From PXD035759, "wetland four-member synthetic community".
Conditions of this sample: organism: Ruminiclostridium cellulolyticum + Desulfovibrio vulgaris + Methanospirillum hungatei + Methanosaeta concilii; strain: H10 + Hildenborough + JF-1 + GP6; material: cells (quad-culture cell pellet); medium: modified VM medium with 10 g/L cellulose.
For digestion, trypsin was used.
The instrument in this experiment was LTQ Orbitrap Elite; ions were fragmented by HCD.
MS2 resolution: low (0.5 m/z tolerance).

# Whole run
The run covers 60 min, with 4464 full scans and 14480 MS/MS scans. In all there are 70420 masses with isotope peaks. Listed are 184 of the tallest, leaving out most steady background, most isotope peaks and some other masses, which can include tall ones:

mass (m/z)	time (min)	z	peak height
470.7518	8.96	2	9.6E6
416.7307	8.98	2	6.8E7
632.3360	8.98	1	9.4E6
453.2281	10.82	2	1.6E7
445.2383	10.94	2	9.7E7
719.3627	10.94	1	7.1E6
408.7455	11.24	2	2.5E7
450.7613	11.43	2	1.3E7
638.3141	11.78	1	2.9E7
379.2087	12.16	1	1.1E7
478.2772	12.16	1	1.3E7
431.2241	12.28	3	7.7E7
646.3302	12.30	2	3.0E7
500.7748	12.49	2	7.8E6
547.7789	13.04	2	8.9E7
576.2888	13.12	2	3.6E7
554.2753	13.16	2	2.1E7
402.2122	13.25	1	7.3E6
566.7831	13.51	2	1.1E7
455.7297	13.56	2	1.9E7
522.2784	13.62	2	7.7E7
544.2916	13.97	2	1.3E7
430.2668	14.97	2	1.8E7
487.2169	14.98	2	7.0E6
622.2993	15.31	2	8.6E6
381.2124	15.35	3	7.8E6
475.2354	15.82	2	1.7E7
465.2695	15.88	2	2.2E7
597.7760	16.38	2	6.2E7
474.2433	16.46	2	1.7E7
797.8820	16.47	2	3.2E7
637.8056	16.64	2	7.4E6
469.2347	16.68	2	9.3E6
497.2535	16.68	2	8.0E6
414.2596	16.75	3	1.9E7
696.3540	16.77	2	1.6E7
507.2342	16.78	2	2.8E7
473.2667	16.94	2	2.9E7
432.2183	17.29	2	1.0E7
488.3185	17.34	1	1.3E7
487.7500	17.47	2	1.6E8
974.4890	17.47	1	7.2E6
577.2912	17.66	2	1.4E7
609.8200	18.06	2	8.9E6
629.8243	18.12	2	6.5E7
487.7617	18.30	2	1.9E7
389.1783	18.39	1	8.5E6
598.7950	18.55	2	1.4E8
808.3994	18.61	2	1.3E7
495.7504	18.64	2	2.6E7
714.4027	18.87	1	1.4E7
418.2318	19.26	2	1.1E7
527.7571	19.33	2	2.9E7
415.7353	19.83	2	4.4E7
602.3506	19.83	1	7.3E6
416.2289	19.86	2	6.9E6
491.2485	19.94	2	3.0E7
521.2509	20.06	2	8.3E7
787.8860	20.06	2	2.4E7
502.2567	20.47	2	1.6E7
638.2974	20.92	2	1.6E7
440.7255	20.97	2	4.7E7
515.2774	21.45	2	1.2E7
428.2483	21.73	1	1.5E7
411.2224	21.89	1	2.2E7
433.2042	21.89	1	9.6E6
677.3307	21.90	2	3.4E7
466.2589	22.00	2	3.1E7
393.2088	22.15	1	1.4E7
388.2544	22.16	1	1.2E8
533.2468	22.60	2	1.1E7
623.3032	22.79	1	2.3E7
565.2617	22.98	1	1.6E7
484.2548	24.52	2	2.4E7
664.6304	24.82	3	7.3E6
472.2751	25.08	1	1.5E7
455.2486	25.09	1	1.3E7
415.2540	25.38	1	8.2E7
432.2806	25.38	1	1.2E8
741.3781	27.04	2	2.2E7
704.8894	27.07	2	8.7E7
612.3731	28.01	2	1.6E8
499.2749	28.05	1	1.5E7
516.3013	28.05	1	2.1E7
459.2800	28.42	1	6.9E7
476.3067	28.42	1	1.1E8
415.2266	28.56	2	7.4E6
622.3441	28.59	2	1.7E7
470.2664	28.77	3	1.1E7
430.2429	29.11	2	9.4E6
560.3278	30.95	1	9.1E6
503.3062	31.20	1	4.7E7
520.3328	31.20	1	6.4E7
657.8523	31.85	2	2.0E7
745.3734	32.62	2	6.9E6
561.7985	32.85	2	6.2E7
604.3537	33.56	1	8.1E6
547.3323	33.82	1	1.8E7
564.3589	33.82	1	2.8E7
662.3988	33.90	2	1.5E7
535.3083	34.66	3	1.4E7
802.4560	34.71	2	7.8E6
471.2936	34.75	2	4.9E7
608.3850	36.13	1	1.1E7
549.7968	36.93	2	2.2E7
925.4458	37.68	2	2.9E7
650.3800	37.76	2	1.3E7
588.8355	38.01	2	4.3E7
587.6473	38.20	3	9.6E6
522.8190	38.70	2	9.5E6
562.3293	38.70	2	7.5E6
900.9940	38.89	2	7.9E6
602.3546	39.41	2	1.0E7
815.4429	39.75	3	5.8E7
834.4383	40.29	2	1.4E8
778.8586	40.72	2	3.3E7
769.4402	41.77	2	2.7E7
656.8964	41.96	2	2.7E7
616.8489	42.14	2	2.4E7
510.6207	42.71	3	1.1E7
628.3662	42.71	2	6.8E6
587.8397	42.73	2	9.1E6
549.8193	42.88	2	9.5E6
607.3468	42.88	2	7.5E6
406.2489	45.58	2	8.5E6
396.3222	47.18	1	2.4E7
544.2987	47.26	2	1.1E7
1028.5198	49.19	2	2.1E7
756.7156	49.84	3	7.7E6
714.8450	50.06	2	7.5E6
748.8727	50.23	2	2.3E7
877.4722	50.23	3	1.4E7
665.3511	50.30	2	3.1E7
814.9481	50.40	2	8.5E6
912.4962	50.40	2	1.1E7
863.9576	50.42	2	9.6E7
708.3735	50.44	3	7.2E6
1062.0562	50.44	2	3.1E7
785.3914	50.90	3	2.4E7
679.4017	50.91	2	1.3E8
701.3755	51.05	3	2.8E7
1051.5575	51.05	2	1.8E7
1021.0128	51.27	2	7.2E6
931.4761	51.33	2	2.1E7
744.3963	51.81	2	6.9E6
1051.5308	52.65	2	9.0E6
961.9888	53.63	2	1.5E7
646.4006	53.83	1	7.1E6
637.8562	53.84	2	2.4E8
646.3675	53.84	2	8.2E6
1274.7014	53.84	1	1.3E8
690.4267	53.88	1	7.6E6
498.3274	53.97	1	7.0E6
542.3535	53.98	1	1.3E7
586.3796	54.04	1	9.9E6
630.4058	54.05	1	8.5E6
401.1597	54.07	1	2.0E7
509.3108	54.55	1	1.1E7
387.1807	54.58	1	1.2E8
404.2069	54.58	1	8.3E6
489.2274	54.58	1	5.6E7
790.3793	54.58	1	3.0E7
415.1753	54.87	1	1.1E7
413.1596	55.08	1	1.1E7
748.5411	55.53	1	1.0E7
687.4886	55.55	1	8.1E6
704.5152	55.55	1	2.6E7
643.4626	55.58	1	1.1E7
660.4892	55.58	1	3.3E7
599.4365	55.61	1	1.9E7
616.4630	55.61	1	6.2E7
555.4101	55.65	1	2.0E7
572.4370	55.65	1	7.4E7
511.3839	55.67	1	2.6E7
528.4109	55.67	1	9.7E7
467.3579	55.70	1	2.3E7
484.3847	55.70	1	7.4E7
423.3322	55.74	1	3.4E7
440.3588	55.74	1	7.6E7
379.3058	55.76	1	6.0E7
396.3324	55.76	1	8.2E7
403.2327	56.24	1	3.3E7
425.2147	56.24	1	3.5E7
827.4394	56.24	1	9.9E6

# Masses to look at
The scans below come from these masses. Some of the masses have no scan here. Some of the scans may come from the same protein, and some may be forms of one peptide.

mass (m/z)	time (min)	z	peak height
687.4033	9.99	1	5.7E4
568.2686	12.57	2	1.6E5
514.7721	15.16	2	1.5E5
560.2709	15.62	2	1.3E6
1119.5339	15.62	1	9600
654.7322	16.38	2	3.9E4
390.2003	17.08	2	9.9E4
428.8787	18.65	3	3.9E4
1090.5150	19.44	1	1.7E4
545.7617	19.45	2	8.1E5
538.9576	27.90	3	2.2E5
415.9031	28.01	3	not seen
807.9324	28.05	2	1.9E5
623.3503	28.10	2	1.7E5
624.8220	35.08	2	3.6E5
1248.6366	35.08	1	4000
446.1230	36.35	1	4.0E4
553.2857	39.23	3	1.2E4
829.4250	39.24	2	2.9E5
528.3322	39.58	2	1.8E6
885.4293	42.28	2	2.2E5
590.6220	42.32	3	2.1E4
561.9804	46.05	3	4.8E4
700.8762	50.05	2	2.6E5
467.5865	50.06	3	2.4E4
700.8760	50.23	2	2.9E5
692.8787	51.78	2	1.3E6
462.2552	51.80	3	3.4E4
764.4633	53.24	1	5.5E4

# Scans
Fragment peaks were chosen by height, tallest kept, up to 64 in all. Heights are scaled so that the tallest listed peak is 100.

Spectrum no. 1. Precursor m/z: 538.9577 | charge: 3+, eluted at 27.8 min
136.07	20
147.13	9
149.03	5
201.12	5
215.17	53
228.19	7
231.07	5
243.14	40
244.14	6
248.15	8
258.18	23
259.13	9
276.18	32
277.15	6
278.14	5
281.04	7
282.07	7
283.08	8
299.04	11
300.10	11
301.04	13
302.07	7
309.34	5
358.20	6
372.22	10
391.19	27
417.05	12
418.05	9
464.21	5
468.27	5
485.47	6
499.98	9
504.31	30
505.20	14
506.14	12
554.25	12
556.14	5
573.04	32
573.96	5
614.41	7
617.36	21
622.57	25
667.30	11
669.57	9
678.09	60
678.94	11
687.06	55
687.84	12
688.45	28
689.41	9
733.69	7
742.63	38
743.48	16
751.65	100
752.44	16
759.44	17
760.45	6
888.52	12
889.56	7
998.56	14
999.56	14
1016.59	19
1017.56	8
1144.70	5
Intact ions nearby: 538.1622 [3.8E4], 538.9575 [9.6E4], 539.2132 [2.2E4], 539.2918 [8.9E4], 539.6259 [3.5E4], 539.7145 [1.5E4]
Peak annotations: 147.13: y(1); 215.17: a(2); 243.14: b(2); 258.18: y(2)-18; 276.18: y(2); 309.34: y(5)(2+); 372.22: b(3); 391.19: y(3); 464.21: b(8)(2+); 499.98: b(9)(2+) or y(9)-18(2+); 504.31: y(4); 573.04: y(10)(2+); 617.36: y(5); 622.57: y(11)(2+); 678.09: y(12)-18(2+); 687.06: y(12)(2+); 688.45: y(6); 689.41: y(6)+i; 742.63: y(13)-18(2+); 751.65: y(13)(2+); 759.44: y(7); 760.45: y(7)+i; 888.52: y(8); 889.56: y(8)+i; 998.56: b(9); 1016.59: y(9); 1017.56: y(9)+i; 1144.70: y(10)
Likeliest peptide: IEEVKQEAAILDEK (confident)
Protein: Flagellar Assembly Protein A N-terminal region domain-containing protein (Ccel_2021, B8I3M4)

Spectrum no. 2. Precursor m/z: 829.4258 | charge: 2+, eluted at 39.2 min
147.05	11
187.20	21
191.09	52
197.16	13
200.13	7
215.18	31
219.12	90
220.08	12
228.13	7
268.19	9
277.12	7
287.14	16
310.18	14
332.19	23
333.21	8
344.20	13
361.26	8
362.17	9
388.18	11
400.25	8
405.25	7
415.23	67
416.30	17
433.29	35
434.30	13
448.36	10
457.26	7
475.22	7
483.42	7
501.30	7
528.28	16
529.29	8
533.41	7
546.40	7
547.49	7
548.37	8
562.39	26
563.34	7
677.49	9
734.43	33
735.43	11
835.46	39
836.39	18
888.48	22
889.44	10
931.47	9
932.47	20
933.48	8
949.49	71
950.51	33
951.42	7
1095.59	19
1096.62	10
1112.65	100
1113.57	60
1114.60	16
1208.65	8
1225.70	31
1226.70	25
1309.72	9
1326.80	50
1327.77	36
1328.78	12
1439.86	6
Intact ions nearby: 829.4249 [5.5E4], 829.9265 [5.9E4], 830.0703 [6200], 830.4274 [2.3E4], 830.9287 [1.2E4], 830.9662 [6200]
Peak annotations: 147.05: y(1); 191.09: a(2); 219.12: b(2); 332.19: b(3); 344.20: y(3)-17; 361.26: y(3); 405.25: a(4); 415.23: b(4)-18; 416.30: b(4)-18+i; 433.29: b(4); 434.30: b(4)+i; 448.36: y(4); 475.22: y(9)(2+); 528.28: b(5)-18; 529.29: b(5)-18+i; 546.40: b(5); 562.39: y(5); 563.34: y(5)+i; 677.49: y(6); 734.43: y(7); 735.43: y(7)+i; 835.46: y(8); 836.39: y(8)+i; 931.47: y(9)-18; 932.47: y(9)-17; 933.48: y(9)-17+i; 949.49: y(9); 950.51: y(9)+i; 1095.59: y(10)-17; 1096.62: b(10); 1112.65: y(10); 1113.57: y(10)+i; 1208.65: y(11)-17; 1225.70: y(11); 1226.70: y(11)+i; 1309.72: y(12)-17; 1326.80: y(12); 1327.77: y(12)+i; 1439.86: y(13)
Likeliest peptide: AFITLYNTGDNSTIK (confident)
Protein: Flagellar Assembly Protein A N-terminal region domain-containing protein (Ccel_2021, B8I3M4)

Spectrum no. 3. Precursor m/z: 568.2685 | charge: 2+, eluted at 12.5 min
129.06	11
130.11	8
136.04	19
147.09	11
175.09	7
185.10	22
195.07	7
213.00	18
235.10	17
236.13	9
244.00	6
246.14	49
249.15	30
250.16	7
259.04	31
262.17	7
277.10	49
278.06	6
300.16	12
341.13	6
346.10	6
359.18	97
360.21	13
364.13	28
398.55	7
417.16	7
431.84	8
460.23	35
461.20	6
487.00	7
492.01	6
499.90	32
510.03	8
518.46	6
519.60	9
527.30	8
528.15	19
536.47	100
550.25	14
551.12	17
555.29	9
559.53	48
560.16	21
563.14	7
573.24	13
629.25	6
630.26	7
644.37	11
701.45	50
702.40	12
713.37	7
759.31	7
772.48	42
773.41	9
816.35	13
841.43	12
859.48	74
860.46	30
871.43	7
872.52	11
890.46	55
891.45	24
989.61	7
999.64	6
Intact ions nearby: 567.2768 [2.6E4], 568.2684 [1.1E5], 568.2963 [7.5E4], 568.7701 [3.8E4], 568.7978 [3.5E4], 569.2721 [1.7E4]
Peak annotations: 129.06: y(1)-18; 147.09: y(1); 249.15: a(2); 259.04: b(2)-18; 262.17: y(2); 277.10: b(2); 341.13: y(3)-18; 346.10: b(3)-18; 359.18: y(3); 360.21: y(3)+i; 364.13: b(3); 417.16: b(4)-18; 460.23: y(4); 461.20: y(4)+i; 555.29: y(5)-18; 559.53: precursor-18(2+); 563.14: b(6); 573.24: y(5); 644.37: y(6); 701.45: y(7); 702.40: y(7)+i; 759.31: b(8)-18; 772.48: y(8); 773.41: y(8)+i; 841.43: y(9)-18; 859.48: y(9); 860.46: y(9)+i; 989.61: b(10)
Likeliest peptide: M(+15.99)ESAGALTPDK (confident)
Protein: Flagellar Assembly Protein A N-terminal region domain-containing protein (Ccel_2021, B8I3M4)

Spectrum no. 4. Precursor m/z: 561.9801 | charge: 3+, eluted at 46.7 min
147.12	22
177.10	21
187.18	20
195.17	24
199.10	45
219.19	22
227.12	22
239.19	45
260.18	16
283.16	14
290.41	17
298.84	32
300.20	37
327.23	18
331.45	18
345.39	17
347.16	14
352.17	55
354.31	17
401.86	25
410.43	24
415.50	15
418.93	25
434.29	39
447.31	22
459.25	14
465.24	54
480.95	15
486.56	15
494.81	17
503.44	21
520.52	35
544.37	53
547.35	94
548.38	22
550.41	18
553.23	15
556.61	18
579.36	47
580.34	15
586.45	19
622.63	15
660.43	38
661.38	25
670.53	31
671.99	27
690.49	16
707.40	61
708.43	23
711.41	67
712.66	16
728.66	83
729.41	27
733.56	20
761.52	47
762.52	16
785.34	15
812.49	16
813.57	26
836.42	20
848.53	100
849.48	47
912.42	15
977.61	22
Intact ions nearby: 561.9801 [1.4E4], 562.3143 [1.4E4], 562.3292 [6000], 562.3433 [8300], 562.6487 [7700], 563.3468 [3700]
Peak annotations: 147.12: y(1); 239.19: b(2); 260.18: y(2); 290.41: b(5)(2+); 347.16: y(3); 352.17: b(3); 354.31: b(6)(2+); 418.93: b(7)(2+); 434.29: y(4); 447.31: b(4)-18; 465.24: b(4); 547.35: y(5); 548.38: y(5)+i; 553.23: y(10)(2+); 579.36: b(5); 580.34: b(5)+i; 660.43: y(6); 707.40: b(6); 708.43: b(6)+i; 761.52: y(7); 762.52: y(7)+i; 836.42: b(7); 848.53: y(8); 849.48: y(8)+i; 977.61: y(9)
Likeliest peptide: THIINQESTILSSLK (confident)
Protein: Transcriptional regulator, GntR family (Ccel_0023, B8I3T4)

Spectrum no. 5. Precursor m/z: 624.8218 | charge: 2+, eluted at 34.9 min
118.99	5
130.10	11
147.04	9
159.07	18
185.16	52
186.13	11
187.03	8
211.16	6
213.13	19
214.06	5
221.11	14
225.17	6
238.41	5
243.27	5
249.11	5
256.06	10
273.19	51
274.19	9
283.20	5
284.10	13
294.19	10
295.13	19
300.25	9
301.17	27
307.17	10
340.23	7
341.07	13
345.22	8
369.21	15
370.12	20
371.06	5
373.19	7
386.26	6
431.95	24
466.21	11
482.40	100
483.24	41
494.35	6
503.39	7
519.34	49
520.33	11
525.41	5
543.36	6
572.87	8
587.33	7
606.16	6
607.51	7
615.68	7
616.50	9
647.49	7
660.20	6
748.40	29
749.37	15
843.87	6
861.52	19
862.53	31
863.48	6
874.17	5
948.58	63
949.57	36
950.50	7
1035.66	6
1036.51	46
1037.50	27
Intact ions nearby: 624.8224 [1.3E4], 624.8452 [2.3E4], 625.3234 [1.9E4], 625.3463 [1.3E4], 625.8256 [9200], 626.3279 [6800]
Peak annotations: 130.10: y(1)-17; 147.04: y(1); 159.07: imm(W); 273.19: a(2); 283.20: b(2)-18; 284.10: b(2)-17; 294.19: y(2); 301.17: b(2); 370.12: b(3)-18; 371.06: b(3)-18+i; 519.34: y(4); 520.33: y(4)+i; 647.49: y(5); 748.40: y(6); 749.37: y(6)+i; 861.52: y(7); 948.58: y(8); 949.57: y(8)+i
Likeliest peptide: NWSITQPQFK (confident)
Protein: ErfK/YbiS/YcfS/YnhG family protein (Ccel_2590, B8I6S6)

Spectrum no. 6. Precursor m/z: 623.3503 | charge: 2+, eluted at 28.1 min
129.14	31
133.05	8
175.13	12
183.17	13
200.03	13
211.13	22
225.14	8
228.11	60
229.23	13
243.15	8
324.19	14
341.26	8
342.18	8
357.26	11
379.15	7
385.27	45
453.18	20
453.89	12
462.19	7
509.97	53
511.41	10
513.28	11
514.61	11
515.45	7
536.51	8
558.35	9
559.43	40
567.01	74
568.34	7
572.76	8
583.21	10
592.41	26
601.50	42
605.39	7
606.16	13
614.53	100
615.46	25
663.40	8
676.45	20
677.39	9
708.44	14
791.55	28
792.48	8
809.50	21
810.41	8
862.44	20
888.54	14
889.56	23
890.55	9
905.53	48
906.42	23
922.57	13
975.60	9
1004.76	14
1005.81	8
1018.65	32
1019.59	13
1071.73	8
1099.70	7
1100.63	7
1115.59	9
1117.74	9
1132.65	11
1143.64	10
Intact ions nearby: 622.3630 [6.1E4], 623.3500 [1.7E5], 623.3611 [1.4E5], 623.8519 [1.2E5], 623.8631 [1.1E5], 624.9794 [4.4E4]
Peak annotations: 175.13: y(1); 211.13: b(2)-17; 228.11: b(2); 324.19: b(3)-17; 341.26: b(3); 385.27: y(3); 453.18: y(7)(2+); 509.97: y(8)(2+); 513.28: y(4); 536.51: b(9)(2+); 567.01: y(9)(2+); 614.53: precursor-18(2+); 676.45: y(5); 677.39: y(5)+i; 791.55: y(6); 792.48: y(6)+i; 905.53: y(7); 906.42: y(7)+i; 1018.65: y(8); 1019.59: y(8)+i; 1071.73: b(9); 1115.59: y(9)-17; 1132.65: y(9)
Likeliest peptide: INLNDYKPLR (confident)
Protein: Transcriptional regulator, GntR family (Ccel_0023, B8I3T4)

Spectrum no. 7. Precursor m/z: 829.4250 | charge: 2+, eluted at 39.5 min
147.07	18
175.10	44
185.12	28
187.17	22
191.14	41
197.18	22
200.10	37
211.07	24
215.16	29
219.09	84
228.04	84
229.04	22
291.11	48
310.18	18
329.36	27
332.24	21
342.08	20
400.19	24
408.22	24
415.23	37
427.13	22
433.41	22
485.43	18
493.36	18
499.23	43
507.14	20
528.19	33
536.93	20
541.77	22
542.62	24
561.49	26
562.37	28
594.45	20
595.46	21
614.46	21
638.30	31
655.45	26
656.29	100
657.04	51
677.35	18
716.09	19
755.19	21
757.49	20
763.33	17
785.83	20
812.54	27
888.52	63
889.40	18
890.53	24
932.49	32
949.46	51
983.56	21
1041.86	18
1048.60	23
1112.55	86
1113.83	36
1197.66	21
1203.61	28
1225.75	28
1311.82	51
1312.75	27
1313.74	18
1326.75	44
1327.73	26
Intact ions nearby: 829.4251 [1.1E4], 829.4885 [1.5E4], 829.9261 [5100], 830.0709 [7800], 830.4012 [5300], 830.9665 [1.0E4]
Same precursor as scan 2 and at about the same time. Recurring here: scan 2's b(4), y(1), y(5), y(6), y(9), y(10), y(11) and y(12).
Peak annotations: 147.07: y(1); 191.14: a(2); 219.09: b(2); 332.24: b(3); 415.23: b(4)-18; 433.41: b(4); 562.37: y(5); 677.35: y(6); 932.49: y(9)-17; 949.46: y(9); 1112.55: y(10); 1225.75: y(11); 1326.75: y(12); 1327.73: y(12)+i
Likeliest peptide: AFITLYNTGDNSTIK (confident)
Protein: Flagellar Assembly Protein A N-terminal region domain-containing protein (Ccel_2021, B8I3M4)

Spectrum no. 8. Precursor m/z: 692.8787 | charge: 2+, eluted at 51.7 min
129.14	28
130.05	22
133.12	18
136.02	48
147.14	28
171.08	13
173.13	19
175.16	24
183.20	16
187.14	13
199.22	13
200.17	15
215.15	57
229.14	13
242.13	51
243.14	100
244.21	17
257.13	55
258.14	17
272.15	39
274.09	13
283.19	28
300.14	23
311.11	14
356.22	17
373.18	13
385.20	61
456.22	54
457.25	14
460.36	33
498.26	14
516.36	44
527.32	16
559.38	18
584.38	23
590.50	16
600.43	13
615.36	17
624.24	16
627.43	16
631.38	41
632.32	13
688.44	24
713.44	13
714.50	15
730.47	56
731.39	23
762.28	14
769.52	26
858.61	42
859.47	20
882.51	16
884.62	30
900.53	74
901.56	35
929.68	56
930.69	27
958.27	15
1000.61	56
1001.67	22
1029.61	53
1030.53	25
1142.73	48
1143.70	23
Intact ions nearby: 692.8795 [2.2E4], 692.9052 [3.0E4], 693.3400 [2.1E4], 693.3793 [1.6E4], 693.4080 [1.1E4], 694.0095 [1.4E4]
Peak annotations: 175.16: y(1); 215.15: a(2); 243.14: b(2); 272.15: y(2); 356.22: b(3); 385.20: y(3); 498.26: y(4)-18; 516.36: y(4); 627.43: a(6) or y(11)-18(2+); 631.38: y(5); 632.32: y(5)+i; 713.44: y(6)-17; 730.47: y(6); 731.39: y(6)+i; 882.51: y(8)-18; 900.53: y(8); 901.56: y(8)+i; 1000.61: b(9); 1001.67: b(9)+i; 1029.61: y(9); 1030.53: y(9)+i; 1142.73: y(10); 1143.70: y(10)+i
Likeliest peptide: LELEGLVDMIPR (confident)
Protein: Transcriptional regulator, GntR family (Ccel_0023, B8I3T4)

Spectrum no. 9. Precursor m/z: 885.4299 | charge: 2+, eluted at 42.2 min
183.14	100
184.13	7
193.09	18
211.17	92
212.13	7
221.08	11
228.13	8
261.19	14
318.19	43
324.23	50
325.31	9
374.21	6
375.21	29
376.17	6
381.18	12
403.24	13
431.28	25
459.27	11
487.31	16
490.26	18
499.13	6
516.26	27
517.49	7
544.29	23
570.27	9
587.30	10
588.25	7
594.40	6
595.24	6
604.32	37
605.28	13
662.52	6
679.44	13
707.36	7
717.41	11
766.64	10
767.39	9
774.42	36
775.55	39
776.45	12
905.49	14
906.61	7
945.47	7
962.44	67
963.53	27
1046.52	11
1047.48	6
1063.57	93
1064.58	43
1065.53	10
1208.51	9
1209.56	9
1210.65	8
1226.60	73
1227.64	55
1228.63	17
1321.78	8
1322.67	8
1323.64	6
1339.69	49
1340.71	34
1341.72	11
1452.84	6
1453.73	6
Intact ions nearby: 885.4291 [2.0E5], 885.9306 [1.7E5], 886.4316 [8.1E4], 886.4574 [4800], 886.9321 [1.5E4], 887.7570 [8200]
Peak annotations: 193.09: a(2); 221.08: b(2); 261.19: y(3); 318.19: b(3); 375.21: y(4); 376.17: y(4)+i; 403.24: a(4); 431.28: b(4); 490.26: y(5); 516.26: a(5); 544.29: b(5); 587.30: y(6)-17; 604.32: y(6); 605.28: y(6)+i; 679.44: a(6); 707.36: b(6); 717.41: y(7); 766.64: y(15)-18(2+); 774.42: y(8); 775.55: y(15)(2+); 905.49: y(9); 906.61: y(9)+i; 945.47: y(10)-17; 962.44: y(10); 963.53: y(10)+i; 1046.52: y(11)-17; 1047.48: y(11)-17+i; 1063.57: y(11); 1064.58: y(11)+i; 1208.51: y(12)-18; 1209.56: y(12)-17; 1210.65: y(12)-17+i; 1226.60: y(12); 1227.64: y(12)+i; 1339.69: y(13); 1340.71: y(13)+i; 1452.84: y(14); 1453.73: y(14)+i
Likeliest peptide: GYPILYTGMGINDNGGK (confident)
Protein: Pyrrolo-quinoline quinone (Ccel_2463, B8I627)

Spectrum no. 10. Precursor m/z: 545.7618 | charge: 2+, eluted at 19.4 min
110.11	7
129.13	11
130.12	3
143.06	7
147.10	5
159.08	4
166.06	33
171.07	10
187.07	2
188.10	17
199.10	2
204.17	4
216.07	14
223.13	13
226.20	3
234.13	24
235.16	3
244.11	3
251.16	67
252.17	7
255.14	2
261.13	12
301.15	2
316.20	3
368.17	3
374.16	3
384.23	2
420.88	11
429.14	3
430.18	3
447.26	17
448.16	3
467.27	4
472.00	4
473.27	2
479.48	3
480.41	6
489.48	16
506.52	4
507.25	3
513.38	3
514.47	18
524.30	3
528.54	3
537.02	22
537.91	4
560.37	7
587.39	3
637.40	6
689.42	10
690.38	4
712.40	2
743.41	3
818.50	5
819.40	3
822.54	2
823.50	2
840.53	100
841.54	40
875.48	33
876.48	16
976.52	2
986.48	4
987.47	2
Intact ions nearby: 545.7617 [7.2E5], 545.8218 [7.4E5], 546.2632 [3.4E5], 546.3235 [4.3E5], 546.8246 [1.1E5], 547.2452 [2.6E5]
Peak annotations: 129.13: y(1)-18; 147.10: y(1); 159.08: imm(W); 188.10: a(2); 199.10: b(2)-17; 216.07: b(2); 244.11: y(2)-17; 255.14: b(3)-18; 261.13: y(2); 374.16: a(4); 384.23: b(4)-18; 447.26: y(3); 448.16: y(3)+i; 537.02: precursor-18(2+); 560.37: y(4); 689.42: y(5); 690.38: y(5)+i; 818.50: y(6); 819.40: y(6)+i; 875.48: y(7); 876.48: y(7)+i; 976.52: y(8)
Likeliest peptide: NTGEEIWNK (confident)
Protein: Pyrrolo-quinoline quinone (Ccel_2463, B8I627)

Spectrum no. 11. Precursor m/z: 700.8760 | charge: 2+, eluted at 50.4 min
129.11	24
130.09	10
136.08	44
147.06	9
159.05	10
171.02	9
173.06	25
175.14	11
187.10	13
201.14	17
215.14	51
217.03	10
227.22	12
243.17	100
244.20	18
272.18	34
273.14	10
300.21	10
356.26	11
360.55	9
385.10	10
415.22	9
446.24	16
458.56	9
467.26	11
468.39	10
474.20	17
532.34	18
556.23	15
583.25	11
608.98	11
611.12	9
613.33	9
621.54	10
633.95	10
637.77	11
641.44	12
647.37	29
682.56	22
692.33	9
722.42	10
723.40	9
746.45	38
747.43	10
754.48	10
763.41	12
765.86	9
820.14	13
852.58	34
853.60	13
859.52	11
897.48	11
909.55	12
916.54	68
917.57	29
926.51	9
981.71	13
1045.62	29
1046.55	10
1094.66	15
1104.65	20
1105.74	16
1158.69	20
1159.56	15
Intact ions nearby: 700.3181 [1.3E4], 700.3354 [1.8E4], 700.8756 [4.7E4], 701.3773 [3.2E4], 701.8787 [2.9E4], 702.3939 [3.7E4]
Compared with scan 8, the neutral mass is about 15.99 Da heavier. The peaks in common include that scan's b(2), b(3), y(1) and y(2). Moved by the same mass: that scan's y(4) to 532.34, y(5) to 647.37, y(6) to 746.45, y(8) to 916.54, y(9) to 1045.62.
Peak annotations: 175.14: y(1); 215.14: a(2); 243.17: b(2); 272.18: y(2); 356.26: b(3); 467.26: b(4)-18; 532.34: y(4); 647.37: y(5); 746.45: y(6); 747.43: y(6)+i; 754.48: b(7); 859.52: y(7); 916.54: y(8); 917.57: y(8)+i; 1045.62: y(9); 1046.55: y(9)+i; 1158.69: y(10); 1159.56: y(10)+i
Likeliest peptide: LELEGLVDM(+15.99)IPR (confident)
Protein: Transcriptional regulator, GntR family (Ccel_0023, B8I3T4)

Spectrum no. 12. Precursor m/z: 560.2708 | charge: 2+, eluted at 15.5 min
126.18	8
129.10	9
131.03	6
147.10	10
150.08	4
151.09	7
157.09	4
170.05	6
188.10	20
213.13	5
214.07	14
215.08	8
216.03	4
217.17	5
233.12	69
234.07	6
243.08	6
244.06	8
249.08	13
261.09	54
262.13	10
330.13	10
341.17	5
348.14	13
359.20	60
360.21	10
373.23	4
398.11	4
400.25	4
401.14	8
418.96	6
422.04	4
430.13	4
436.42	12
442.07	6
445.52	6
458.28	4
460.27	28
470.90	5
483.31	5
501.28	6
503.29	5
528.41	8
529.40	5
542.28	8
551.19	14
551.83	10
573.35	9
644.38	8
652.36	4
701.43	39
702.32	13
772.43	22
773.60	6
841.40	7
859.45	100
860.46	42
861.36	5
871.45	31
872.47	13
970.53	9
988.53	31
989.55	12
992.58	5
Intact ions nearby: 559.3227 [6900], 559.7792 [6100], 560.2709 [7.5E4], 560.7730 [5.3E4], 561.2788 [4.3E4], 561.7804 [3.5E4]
Against scan 3, the neutral mass is about 16.00 Da lighter. The peaks in common include scan 3's y(2), y(3), y(4), y(5), y(6), y(7), y(8) and y(9). Moved by the same mass: scan 3's b(2) to 261.09, b(3) to 348.14.
Peak annotations: 129.10: y(1)-18; 147.10: y(1); 233.12: a(2); 243.08: b(2)-18; 261.09: b(2); 262.13: y(2); 330.13: b(3)-18; 341.17: y(3)-18; 348.14: b(3); 359.20: y(3); 360.21: y(3)+i; 401.14: b(4)-18; 458.28: b(5)-18; 460.27: y(4); 551.19: precursor-18(2+); 573.35: y(5); 644.38: y(6); 701.43: y(7); 702.32: y(7)+i; 772.43: y(8); 773.60: y(8)+i; 859.45: y(9); 860.46: y(9)+i; 970.53: y(10)-18; 988.53: y(10); 989.55: y(10)+i
Likeliest peptide: MESAGALTPDK (confident)
Protein: Flagellar Assembly Protein A N-terminal region domain-containing protein (Ccel_2021, B8I3M4)

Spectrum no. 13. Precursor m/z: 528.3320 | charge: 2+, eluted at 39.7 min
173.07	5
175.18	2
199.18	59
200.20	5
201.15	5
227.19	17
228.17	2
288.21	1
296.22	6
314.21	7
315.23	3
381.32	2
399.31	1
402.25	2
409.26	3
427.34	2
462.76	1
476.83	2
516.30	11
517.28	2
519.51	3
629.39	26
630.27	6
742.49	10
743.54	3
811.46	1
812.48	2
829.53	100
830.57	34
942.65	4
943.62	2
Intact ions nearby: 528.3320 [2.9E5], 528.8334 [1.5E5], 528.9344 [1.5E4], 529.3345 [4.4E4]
Peak annotations: 175.18: y(1); 199.18: a(2); 227.19: b(2); 288.21: y(2); 296.22: b(3)-18; 314.21: b(3); 402.25: y(3); 409.26: b(4)-18; 427.34: b(4); 516.30: y(4); 517.28: y(4)+i; 519.51: precursor-18(2+); 629.39: y(5); 630.27: y(5)+i; 742.49: y(6); 743.54: y(6)+i; 811.46: y(7)-18; 812.48: y(7)-17; 829.53: y(7); 830.57: y(7)+i; 942.65: y(8); 943.62: y(8)+i
Likeliest peptide: LISIINNLR (confident)
Protein: Transcriptional regulator, GntR family (Ccel_0023, B8I3T4)

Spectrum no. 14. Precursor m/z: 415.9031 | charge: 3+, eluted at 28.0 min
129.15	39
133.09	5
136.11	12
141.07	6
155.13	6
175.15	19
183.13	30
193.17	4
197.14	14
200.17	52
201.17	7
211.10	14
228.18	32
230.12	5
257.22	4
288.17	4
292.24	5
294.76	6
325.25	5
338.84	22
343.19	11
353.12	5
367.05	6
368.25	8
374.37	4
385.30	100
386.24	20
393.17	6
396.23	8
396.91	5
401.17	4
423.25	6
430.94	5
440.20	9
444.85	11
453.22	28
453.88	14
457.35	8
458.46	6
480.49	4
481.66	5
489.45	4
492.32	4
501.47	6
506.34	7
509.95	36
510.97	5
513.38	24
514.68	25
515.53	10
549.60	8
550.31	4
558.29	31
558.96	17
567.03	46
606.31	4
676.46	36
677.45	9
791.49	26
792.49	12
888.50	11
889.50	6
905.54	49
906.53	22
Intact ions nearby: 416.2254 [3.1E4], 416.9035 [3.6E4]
Same neutral mass as scan 6, in a different charge state and at about the same time. Recurring here: scan 6's y(3), y(4), y(5), y(6), y(7), y(7)(2+), y(8)(2+) and y(9)(2+).
Peak annotations: 136.11: imm(Y); 175.15: y(1); 193.17: y(3)(2+); 200.17: a(2); 211.10: b(2)-17; 228.18: b(2); 257.22: y(4)(2+); 288.17: y(2); 338.84: y(5)(2+); 368.25: y(3)-17; 385.30: y(3); 386.24: y(3)+i; 396.23: y(6)(2+); 453.22: y(7)(2+); 509.95: y(8)(2+); 513.38: y(4); 567.03: y(9)(2+); 676.46: y(5); 677.45: y(5)+i; 791.49: y(6); 792.49: y(6)+i; 888.50: y(7)-17; 889.50: y(7)-17+i; 905.54: y(7); 906.53: y(7)+i
Likeliest peptide: INLNDYKPLR (confident)
Protein: Transcriptional regulator, GntR family (Ccel_0023, B8I3T4)

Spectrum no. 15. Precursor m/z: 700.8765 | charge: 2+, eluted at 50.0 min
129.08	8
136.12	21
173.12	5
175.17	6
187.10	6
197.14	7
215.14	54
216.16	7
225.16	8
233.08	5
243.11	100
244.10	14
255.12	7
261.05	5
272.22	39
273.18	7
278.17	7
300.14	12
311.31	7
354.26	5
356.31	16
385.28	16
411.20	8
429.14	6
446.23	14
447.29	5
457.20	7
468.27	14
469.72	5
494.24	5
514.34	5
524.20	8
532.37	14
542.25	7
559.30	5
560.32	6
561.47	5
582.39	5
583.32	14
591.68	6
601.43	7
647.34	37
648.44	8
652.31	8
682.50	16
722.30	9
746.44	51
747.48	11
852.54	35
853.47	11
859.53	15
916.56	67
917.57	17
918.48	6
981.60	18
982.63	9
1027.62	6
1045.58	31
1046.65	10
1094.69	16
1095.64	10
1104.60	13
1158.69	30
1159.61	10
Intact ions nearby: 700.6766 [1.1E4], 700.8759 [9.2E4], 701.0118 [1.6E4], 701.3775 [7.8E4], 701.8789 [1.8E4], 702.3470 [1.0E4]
The same precursor as scan 11 and at about the same time. Shared peaks include that scan's y(2), y(4), y(5), y(6), y(7), y(8), y(9) and y(10).
Peak annotations: 175.17: y(1); 215.14: a(2); 225.16: b(2)-18; 243.11: b(2); 255.12: y(2)-17; 272.22: y(2); 356.31: b(3); 385.28: y(3); 468.27: b(4)-17; 524.20: b(5)-18; 532.37: y(4); 542.25: b(5); 647.34: y(5); 648.44: y(5)+i; 746.44: y(6); 747.48: y(6)+i; 859.53: y(7); 916.56: y(8); 917.57: y(8)+i; 1027.62: y(9)-18; 1045.58: y(9); 1046.65: y(9)+i; 1158.69: y(10); 1159.61: y(10)+i
Likeliest peptide: LELEGLVDM(+15.99)IPR (confident)
Protein: Transcriptional regulator, GntR family (Ccel_0023, B8I3T4)

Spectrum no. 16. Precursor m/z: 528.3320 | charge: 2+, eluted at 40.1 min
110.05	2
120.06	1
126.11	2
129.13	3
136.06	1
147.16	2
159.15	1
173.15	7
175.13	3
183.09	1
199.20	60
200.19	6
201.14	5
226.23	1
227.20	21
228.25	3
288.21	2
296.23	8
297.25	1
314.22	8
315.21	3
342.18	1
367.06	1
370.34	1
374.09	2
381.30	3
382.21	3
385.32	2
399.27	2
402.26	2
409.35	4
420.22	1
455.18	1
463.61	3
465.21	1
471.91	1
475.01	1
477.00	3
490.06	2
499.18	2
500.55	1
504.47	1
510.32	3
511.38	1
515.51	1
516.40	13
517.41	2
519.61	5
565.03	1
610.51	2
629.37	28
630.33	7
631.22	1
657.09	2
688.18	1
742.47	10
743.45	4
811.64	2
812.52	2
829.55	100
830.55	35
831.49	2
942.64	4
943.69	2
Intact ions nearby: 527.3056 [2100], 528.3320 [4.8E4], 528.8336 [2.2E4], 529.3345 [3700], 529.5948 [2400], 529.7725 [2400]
Same precursor as scan 13 and at about the same time. The peaks in common include scan 13's y(1), y(2), y(3), y(4), y(5), y(6), y(7) and y(8).
Peak annotations: 175.13: y(1); 199.20: a(2); 227.20: b(2); 288.21: y(2); 296.23: b(3)-18; 314.22: b(3); 399.27: a(4); 402.26: y(3); 409.35: b(4)-18; 516.40: y(4); 517.41: y(4)+i; 629.37: y(5); 630.33: y(5)+i; 742.47: y(6); 743.45: y(6)+i; 812.52: y(7)-17; 829.55: y(7); 830.55: y(7)+i; 942.64: y(8); 943.69: y(8)+i
Likeliest peptide: LISIINNLR (confident)
Protein: Transcriptional regulator, GntR family (Ccel_0023, B8I3T4)

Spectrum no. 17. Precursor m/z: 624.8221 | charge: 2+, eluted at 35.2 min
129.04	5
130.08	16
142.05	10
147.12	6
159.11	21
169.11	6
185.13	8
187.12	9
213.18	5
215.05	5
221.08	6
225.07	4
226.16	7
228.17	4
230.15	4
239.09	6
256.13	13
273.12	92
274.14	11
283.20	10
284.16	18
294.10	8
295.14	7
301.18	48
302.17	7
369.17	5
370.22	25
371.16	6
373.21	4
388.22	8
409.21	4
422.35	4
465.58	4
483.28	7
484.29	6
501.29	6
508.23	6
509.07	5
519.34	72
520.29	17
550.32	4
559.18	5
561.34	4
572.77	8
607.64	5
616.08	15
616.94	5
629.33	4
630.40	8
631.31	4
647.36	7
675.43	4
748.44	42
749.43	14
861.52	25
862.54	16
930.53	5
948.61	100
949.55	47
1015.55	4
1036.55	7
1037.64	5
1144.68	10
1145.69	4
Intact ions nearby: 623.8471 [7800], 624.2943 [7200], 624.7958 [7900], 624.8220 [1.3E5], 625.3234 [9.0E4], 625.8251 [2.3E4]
Same precursor as scan 5 and at about the same time. The peaks in common include that scan's b(2), y(1), y(2), y(4), y(5), y(6), y(7) and y(8).
Peak annotations: 130.08: y(1)-17; 147.12: y(1); 159.11: imm(W); 273.12: a(2); 283.20: b(2)-18; 284.16: b(2)-17; 294.10: y(2); 301.18: b(2); 370.22: b(3)-18; 388.22: b(3); 422.35: y(3); 483.28: b(4)-18; 519.34: y(4); 520.29: y(4)+i; 616.08: precursor-18(2+); 629.33: y(5)-18; 630.40: y(5)-17; 631.31: y(5)-17+i; 647.36: y(5); 748.44: y(6); 749.43: y(6)+i; 861.52: y(7); 862.54: y(7)+i; 930.53: y(8)-18; 948.61: y(8); 949.55: y(8)+i
Likeliest peptide: NWSITQPQFK (confident)
Protein: ErfK/YbiS/YcfS/YnhG family protein (Ccel_2590, B8I6S6)

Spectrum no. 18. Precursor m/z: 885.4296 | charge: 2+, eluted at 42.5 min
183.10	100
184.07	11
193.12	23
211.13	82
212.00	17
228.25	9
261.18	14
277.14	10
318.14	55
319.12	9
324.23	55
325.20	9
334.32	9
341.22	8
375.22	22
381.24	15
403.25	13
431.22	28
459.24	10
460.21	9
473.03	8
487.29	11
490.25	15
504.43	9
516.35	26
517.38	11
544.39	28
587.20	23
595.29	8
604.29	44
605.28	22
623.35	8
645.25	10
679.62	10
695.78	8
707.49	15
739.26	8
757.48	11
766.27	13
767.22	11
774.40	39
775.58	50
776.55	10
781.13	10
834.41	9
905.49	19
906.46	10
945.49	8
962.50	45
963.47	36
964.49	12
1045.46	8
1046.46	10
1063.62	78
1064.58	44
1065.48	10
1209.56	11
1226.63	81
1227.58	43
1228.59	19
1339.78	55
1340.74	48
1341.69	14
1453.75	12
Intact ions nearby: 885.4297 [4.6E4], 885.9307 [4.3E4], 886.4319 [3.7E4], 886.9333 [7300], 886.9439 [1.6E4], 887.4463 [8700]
Same precursor as scan 9 and at about the same time. Shared peaks include that scan's y(6), y(8), y(9), y(10), y(11), y(12), y(13) and y(15)(2+).
Peak annotations: 193.12: a(2); 261.18: y(3); 318.14: b(3); 375.22: y(4); 403.25: a(4); 431.22: b(4); 490.25: y(5); 516.35: a(5); 544.39: b(5); 604.29: y(6); 605.28: y(6)+i; 707.49: b(6); 774.40: y(8); 775.58: y(15)(2+); 905.49: y(9); 906.46: y(9)+i; 945.49: y(10)-17; 962.50: y(10); 1063.62: y(11); 1064.58: y(11)+i; 1209.56: y(12)-17; 1226.63: y(12); 1227.58: y(12)+i; 1339.78: y(13); 1340.74: y(13)+i
Likeliest peptide: GYPILYTGMGINDNGGK (confident)
Protein: Pyrrolo-quinoline quinone (Ccel_2463, B8I627)

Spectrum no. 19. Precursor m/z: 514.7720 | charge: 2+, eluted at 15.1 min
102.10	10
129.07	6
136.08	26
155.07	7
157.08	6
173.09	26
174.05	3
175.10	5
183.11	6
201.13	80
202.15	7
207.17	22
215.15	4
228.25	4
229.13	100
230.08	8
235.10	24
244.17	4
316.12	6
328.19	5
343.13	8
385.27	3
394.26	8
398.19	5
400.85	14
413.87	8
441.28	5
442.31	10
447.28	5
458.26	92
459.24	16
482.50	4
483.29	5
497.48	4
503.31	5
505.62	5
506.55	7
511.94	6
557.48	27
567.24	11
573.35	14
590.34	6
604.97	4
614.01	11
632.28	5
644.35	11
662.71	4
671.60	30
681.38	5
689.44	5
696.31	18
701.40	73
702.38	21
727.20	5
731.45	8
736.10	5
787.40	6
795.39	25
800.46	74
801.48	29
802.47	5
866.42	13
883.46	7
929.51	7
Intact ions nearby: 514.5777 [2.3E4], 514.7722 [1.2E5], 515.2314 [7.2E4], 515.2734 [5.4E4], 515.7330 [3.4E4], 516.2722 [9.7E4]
Peak annotations: 157.08: y(1)-18; 175.10: y(1); 201.13: a(2); 229.13: b(2); 328.19: b(3); 343.13: y(3)-18; 385.27: b(4); 400.85: y(8)(2+); 441.28: y(4)-17; 458.26: y(4); 459.24: y(4)+i; 573.35: y(5); 644.35: y(6); 701.40: y(7); 702.38: y(7)+i; 800.46: y(8); 801.48: y(8)+i; 929.51: y(9)
Likeliest peptide: VEVGADPSVR (confident)
Protein: Flagellar Assembly Protein A N-terminal region domain-containing protein (Ccel_2021, B8I3M4)

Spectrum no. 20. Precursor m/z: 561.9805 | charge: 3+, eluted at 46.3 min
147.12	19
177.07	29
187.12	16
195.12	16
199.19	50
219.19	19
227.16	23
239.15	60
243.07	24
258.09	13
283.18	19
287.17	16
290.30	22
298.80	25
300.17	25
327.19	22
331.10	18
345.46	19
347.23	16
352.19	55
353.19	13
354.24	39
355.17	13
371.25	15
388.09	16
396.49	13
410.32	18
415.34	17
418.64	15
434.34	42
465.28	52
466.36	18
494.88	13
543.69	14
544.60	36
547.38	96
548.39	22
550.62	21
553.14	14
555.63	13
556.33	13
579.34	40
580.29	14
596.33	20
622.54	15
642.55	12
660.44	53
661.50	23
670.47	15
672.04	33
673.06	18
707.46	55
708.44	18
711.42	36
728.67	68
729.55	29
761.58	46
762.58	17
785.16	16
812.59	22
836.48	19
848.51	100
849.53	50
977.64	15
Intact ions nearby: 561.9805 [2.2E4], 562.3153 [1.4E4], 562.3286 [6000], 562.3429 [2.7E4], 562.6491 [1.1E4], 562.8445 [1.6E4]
Same precursor as scan 4 and at about the same time. Recurring here: that scan's y(1), y(3), y(4), y(5), y(6), y(7), y(8) and y(9).
Peak annotations: 147.12: y(1); 239.15: b(2); 290.30: b(5)(2+); 347.23: y(3); 352.19: b(3); 353.19: b(3)+i; 354.24: b(6)(2+); 434.34: y(4); 465.28: b(4); 466.36: b(4)+i; 547.38: y(5); 548.39: y(5)+i; 556.33: precursor-18(3+); 579.34: b(5); 580.29: b(5)+i; 660.44: y(6); 661.50: y(6)+i; 707.46: b(6); 708.44: b(6)+i; 761.58: y(7); 762.58: y(7)+i; 836.48: b(7); 848.51: y(8); 849.53: y(8)+i; 977.64: y(9)
Likeliest peptide: THIINQESTILSSLK (confident)
Protein: Transcriptional regulator, GntR family (Ccel_0023, B8I3T4)

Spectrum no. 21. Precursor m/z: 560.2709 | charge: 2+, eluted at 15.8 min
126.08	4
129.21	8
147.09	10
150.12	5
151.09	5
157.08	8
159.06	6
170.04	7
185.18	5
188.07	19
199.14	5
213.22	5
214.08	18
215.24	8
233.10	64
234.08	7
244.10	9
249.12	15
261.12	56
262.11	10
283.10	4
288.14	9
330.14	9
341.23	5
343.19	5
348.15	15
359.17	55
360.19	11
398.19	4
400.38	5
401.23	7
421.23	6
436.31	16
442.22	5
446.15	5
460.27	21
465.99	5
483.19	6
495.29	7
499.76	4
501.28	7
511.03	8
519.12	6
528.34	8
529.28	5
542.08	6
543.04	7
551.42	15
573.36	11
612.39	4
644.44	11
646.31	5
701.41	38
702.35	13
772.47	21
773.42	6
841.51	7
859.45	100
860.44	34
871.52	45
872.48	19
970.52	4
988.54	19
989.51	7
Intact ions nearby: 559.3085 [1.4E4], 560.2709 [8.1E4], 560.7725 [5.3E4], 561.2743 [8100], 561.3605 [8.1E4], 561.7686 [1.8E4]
The same precursor as scan 12 and at about the same time. The peaks in common include that scan's y(3), y(4), y(5), y(6), y(7), y(8), y(9) and y(10).
Peak annotations: 129.21: y(1)-18; 147.09: y(1); 233.10: a(2); 244.10: y(2)-18 or b(2)-17; 261.12: b(2); 330.14: b(3)-18; 341.23: y(3)-18; 348.15: b(3); 359.17: y(3); 360.19: y(3)+i; 401.23: b(4)-18; 442.22: y(4)-18; 460.27: y(4); 551.42: precursor-18(2+); 573.36: y(5); 644.44: y(6); 701.41: y(7); 702.35: y(7)+i; 772.47: y(8); 773.42: y(8)+i; 841.51: y(9)-18; 859.45: y(9); 860.44: y(9)+i; 970.52: y(10)-18; 988.54: y(10); 989.51: y(10)+i
Likeliest peptide: MESAGALTPDK (confident)
Protein: Flagellar Assembly Protein A N-terminal region domain-containing protein (Ccel_2021, B8I3M4)

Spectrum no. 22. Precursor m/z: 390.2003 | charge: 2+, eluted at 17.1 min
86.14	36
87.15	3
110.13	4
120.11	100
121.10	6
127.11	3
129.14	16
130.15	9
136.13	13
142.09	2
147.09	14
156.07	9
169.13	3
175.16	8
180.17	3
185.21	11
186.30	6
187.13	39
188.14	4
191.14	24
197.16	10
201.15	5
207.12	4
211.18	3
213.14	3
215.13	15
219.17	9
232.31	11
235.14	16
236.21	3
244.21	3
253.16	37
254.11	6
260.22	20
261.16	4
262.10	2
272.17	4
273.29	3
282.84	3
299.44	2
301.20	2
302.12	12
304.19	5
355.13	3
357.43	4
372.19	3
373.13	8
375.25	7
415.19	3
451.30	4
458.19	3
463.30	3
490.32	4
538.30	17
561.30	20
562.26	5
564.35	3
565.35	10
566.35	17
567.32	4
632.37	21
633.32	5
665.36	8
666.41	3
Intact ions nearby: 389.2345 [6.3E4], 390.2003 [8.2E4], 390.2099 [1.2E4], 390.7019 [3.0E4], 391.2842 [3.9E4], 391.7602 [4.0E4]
Peak annotations: 86.14: imm(L/I); 129.14: y(1)-18; 147.09: y(1); 191.14: a(2); 201.15: b(2)-18; 219.17: b(2); 260.22: y(2); 272.17: b(3)-18; 375.25: y(3); 490.32: y(4); 561.30: y(5); 562.26: y(5)+i; 632.37: y(6); 633.32: b(6)
Likeliest peptide: FAADDLK (fairly confident)
Protein: Chaperone protein DnaK (dnaK, F4BZ87, Methanothrix soehngenii)

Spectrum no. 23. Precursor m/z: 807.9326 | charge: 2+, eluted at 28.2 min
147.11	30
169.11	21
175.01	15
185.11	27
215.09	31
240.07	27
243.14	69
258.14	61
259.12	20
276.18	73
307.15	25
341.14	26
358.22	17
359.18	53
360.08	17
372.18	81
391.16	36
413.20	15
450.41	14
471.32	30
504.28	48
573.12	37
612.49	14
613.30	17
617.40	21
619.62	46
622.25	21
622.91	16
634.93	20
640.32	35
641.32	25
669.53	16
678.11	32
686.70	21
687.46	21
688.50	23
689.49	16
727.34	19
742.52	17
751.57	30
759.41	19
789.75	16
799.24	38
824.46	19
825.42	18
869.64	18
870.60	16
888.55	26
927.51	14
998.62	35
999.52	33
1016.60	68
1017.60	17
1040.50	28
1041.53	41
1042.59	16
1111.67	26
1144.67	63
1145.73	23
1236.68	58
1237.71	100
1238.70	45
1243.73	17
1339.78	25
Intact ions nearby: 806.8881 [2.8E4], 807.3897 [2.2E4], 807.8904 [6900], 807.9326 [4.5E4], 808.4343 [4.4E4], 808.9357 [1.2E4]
The same neutral mass as scan 1, in a different charge state and at about the same time. Shared peaks include scan 1's y(5), y(6), y(7), y(8), y(9), y(10), y(10)(2+) and y(13)(2+).
Peak annotations: 147.11: y(1); 215.09: a(2); 243.14: b(2); 258.14: y(2)-18; 276.18: y(2); 372.18: b(3); 391.16: y(3); 471.32: b(4); 504.28: y(4); 573.12: y(10)(2+); 617.40: y(5); 688.50: y(6); 727.34: b(6); 751.57: y(13)(2+); 759.41: y(7); 799.24: precursor-18(2+); 888.55: y(8); 927.51: b(8); 998.62: b(9); 1016.60: y(9); 1017.60: y(9)+i; 1111.67: b(10); 1144.67: y(10); 1145.73: y(10)+i; 1243.73: y(11); 1339.78: b(12)
Likeliest peptide: IEEVKQEAAILDEK (confident)
Protein: Flagellar Assembly Protein A N-terminal region domain-containing protein (Ccel_2021, B8I3M4)

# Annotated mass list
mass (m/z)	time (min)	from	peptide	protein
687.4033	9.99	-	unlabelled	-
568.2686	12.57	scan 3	M(+15.99)ESAGALTPDK	Flagellar Assembly Protein A N-terminal region domain-containing protein (B8I3M4)
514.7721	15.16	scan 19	VEVGADPSVR	Flagellar Assembly Protein A N-terminal region domain-containing protein (B8I3M4)
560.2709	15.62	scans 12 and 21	MESAGALTPDK	Flagellar Assembly Protein A N-terminal region domain-containing protein (B8I3M4)
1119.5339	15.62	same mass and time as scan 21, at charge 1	MESAGALTPDK	Flagellar Assembly Protein A N-terminal region domain-containing protein (B8I3M4)
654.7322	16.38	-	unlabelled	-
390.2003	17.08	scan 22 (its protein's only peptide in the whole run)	FAADDLK	dnaK (rests on one peptide)
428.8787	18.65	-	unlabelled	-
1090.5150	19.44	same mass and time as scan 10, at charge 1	NTGEEIWNK	Pyrrolo-quinoline quinone (B8I627)
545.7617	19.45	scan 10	NTGEEIWNK	Pyrrolo-quinoline quinone (B8I627)
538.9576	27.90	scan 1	IEEVKQEAAILDEK	Flagellar Assembly Protein A N-terminal region domain-containing protein (B8I3M4)
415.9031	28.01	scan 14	INLNDYKPLR	Transcriptional regulator, GntR family (B8I3T4)
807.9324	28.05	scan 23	IEEVKQEAAILDEK	Flagellar Assembly Protein A N-terminal region domain-containing protein (B8I3M4)
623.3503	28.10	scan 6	INLNDYKPLR	Transcriptional regulator, GntR family (B8I3T4)
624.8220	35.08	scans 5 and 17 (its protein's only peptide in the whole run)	NWSITQPQFK	ErfK/YbiS/YcfS/YnhG family protein (B8I6S6) (rests on one peptide)
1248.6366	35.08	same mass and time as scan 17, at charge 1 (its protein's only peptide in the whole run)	NWSITQPQFK	ErfK/YbiS/YcfS/YnhG family protein (B8I6S6) (rests on one peptide)
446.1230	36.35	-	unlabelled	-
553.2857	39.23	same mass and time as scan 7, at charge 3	AFITLYNTGDNSTIK	Flagellar Assembly Protein A N-terminal region domain-containing protein (B8I3M4)
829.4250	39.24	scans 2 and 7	AFITLYNTGDNSTIK	Flagellar Assembly Protein A N-terminal region domain-containing protein (B8I3M4)
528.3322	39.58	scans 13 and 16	LISIINNLR	Transcriptional regulator, GntR family (B8I3T4)
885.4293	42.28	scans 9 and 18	GYPILYTGMGINDNGGK	Pyrrolo-quinoline quinone (B8I627)
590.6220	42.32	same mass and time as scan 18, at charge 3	GYPILYTGMGINDNGGK	Pyrrolo-quinoline quinone (B8I627)
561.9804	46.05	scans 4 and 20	THIINQESTILSSLK	Transcriptional regulator, GntR family (B8I3T4)
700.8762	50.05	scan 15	LELEGLVDM(+15.99)IPR	Transcriptional regulator, GntR family (B8I3T4)
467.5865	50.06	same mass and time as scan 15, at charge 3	LELEGLVDM(+15.99)IPR	Transcriptional regulator, GntR family (B8I3T4)
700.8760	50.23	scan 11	LELEGLVDM(+15.99)IPR	Transcriptional regulator, GntR family (B8I3T4)
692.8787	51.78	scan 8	LELEGLVDMIPR	Transcriptional regulator, GntR family (B8I3T4)
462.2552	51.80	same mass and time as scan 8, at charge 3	LELEGLVDMIPR	Transcriptional regulator, GntR family (B8I3T4)
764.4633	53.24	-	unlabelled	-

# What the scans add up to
- Scans 1, 2, 3, 7, 12, 19, 21 and 23: 4 peptides of Flagellar Assembly Protein A N-terminal region domain-containing protein (Ccel_2021, B8I3M4). These scans cover residues 20-34, 330-339, 369-379 and 397-410 of its 463 residues.
- Scans 4, 6, 8, 11, 13, 14, 15, 16 and 20: 4 peptides of Transcriptional regulator, GntR family (Ccel_0023, B8I3T4). These scans cover residues 8-17, 62-73, 155-163 and 208-222 of its 228 residues.
- Scans 9, 10 and 18: 2 peptides of Pyrrolo-quinoline quinone (Ccel_2463, B8I627). These scans cover residues 269-285 and 519-527 of its 604 residues.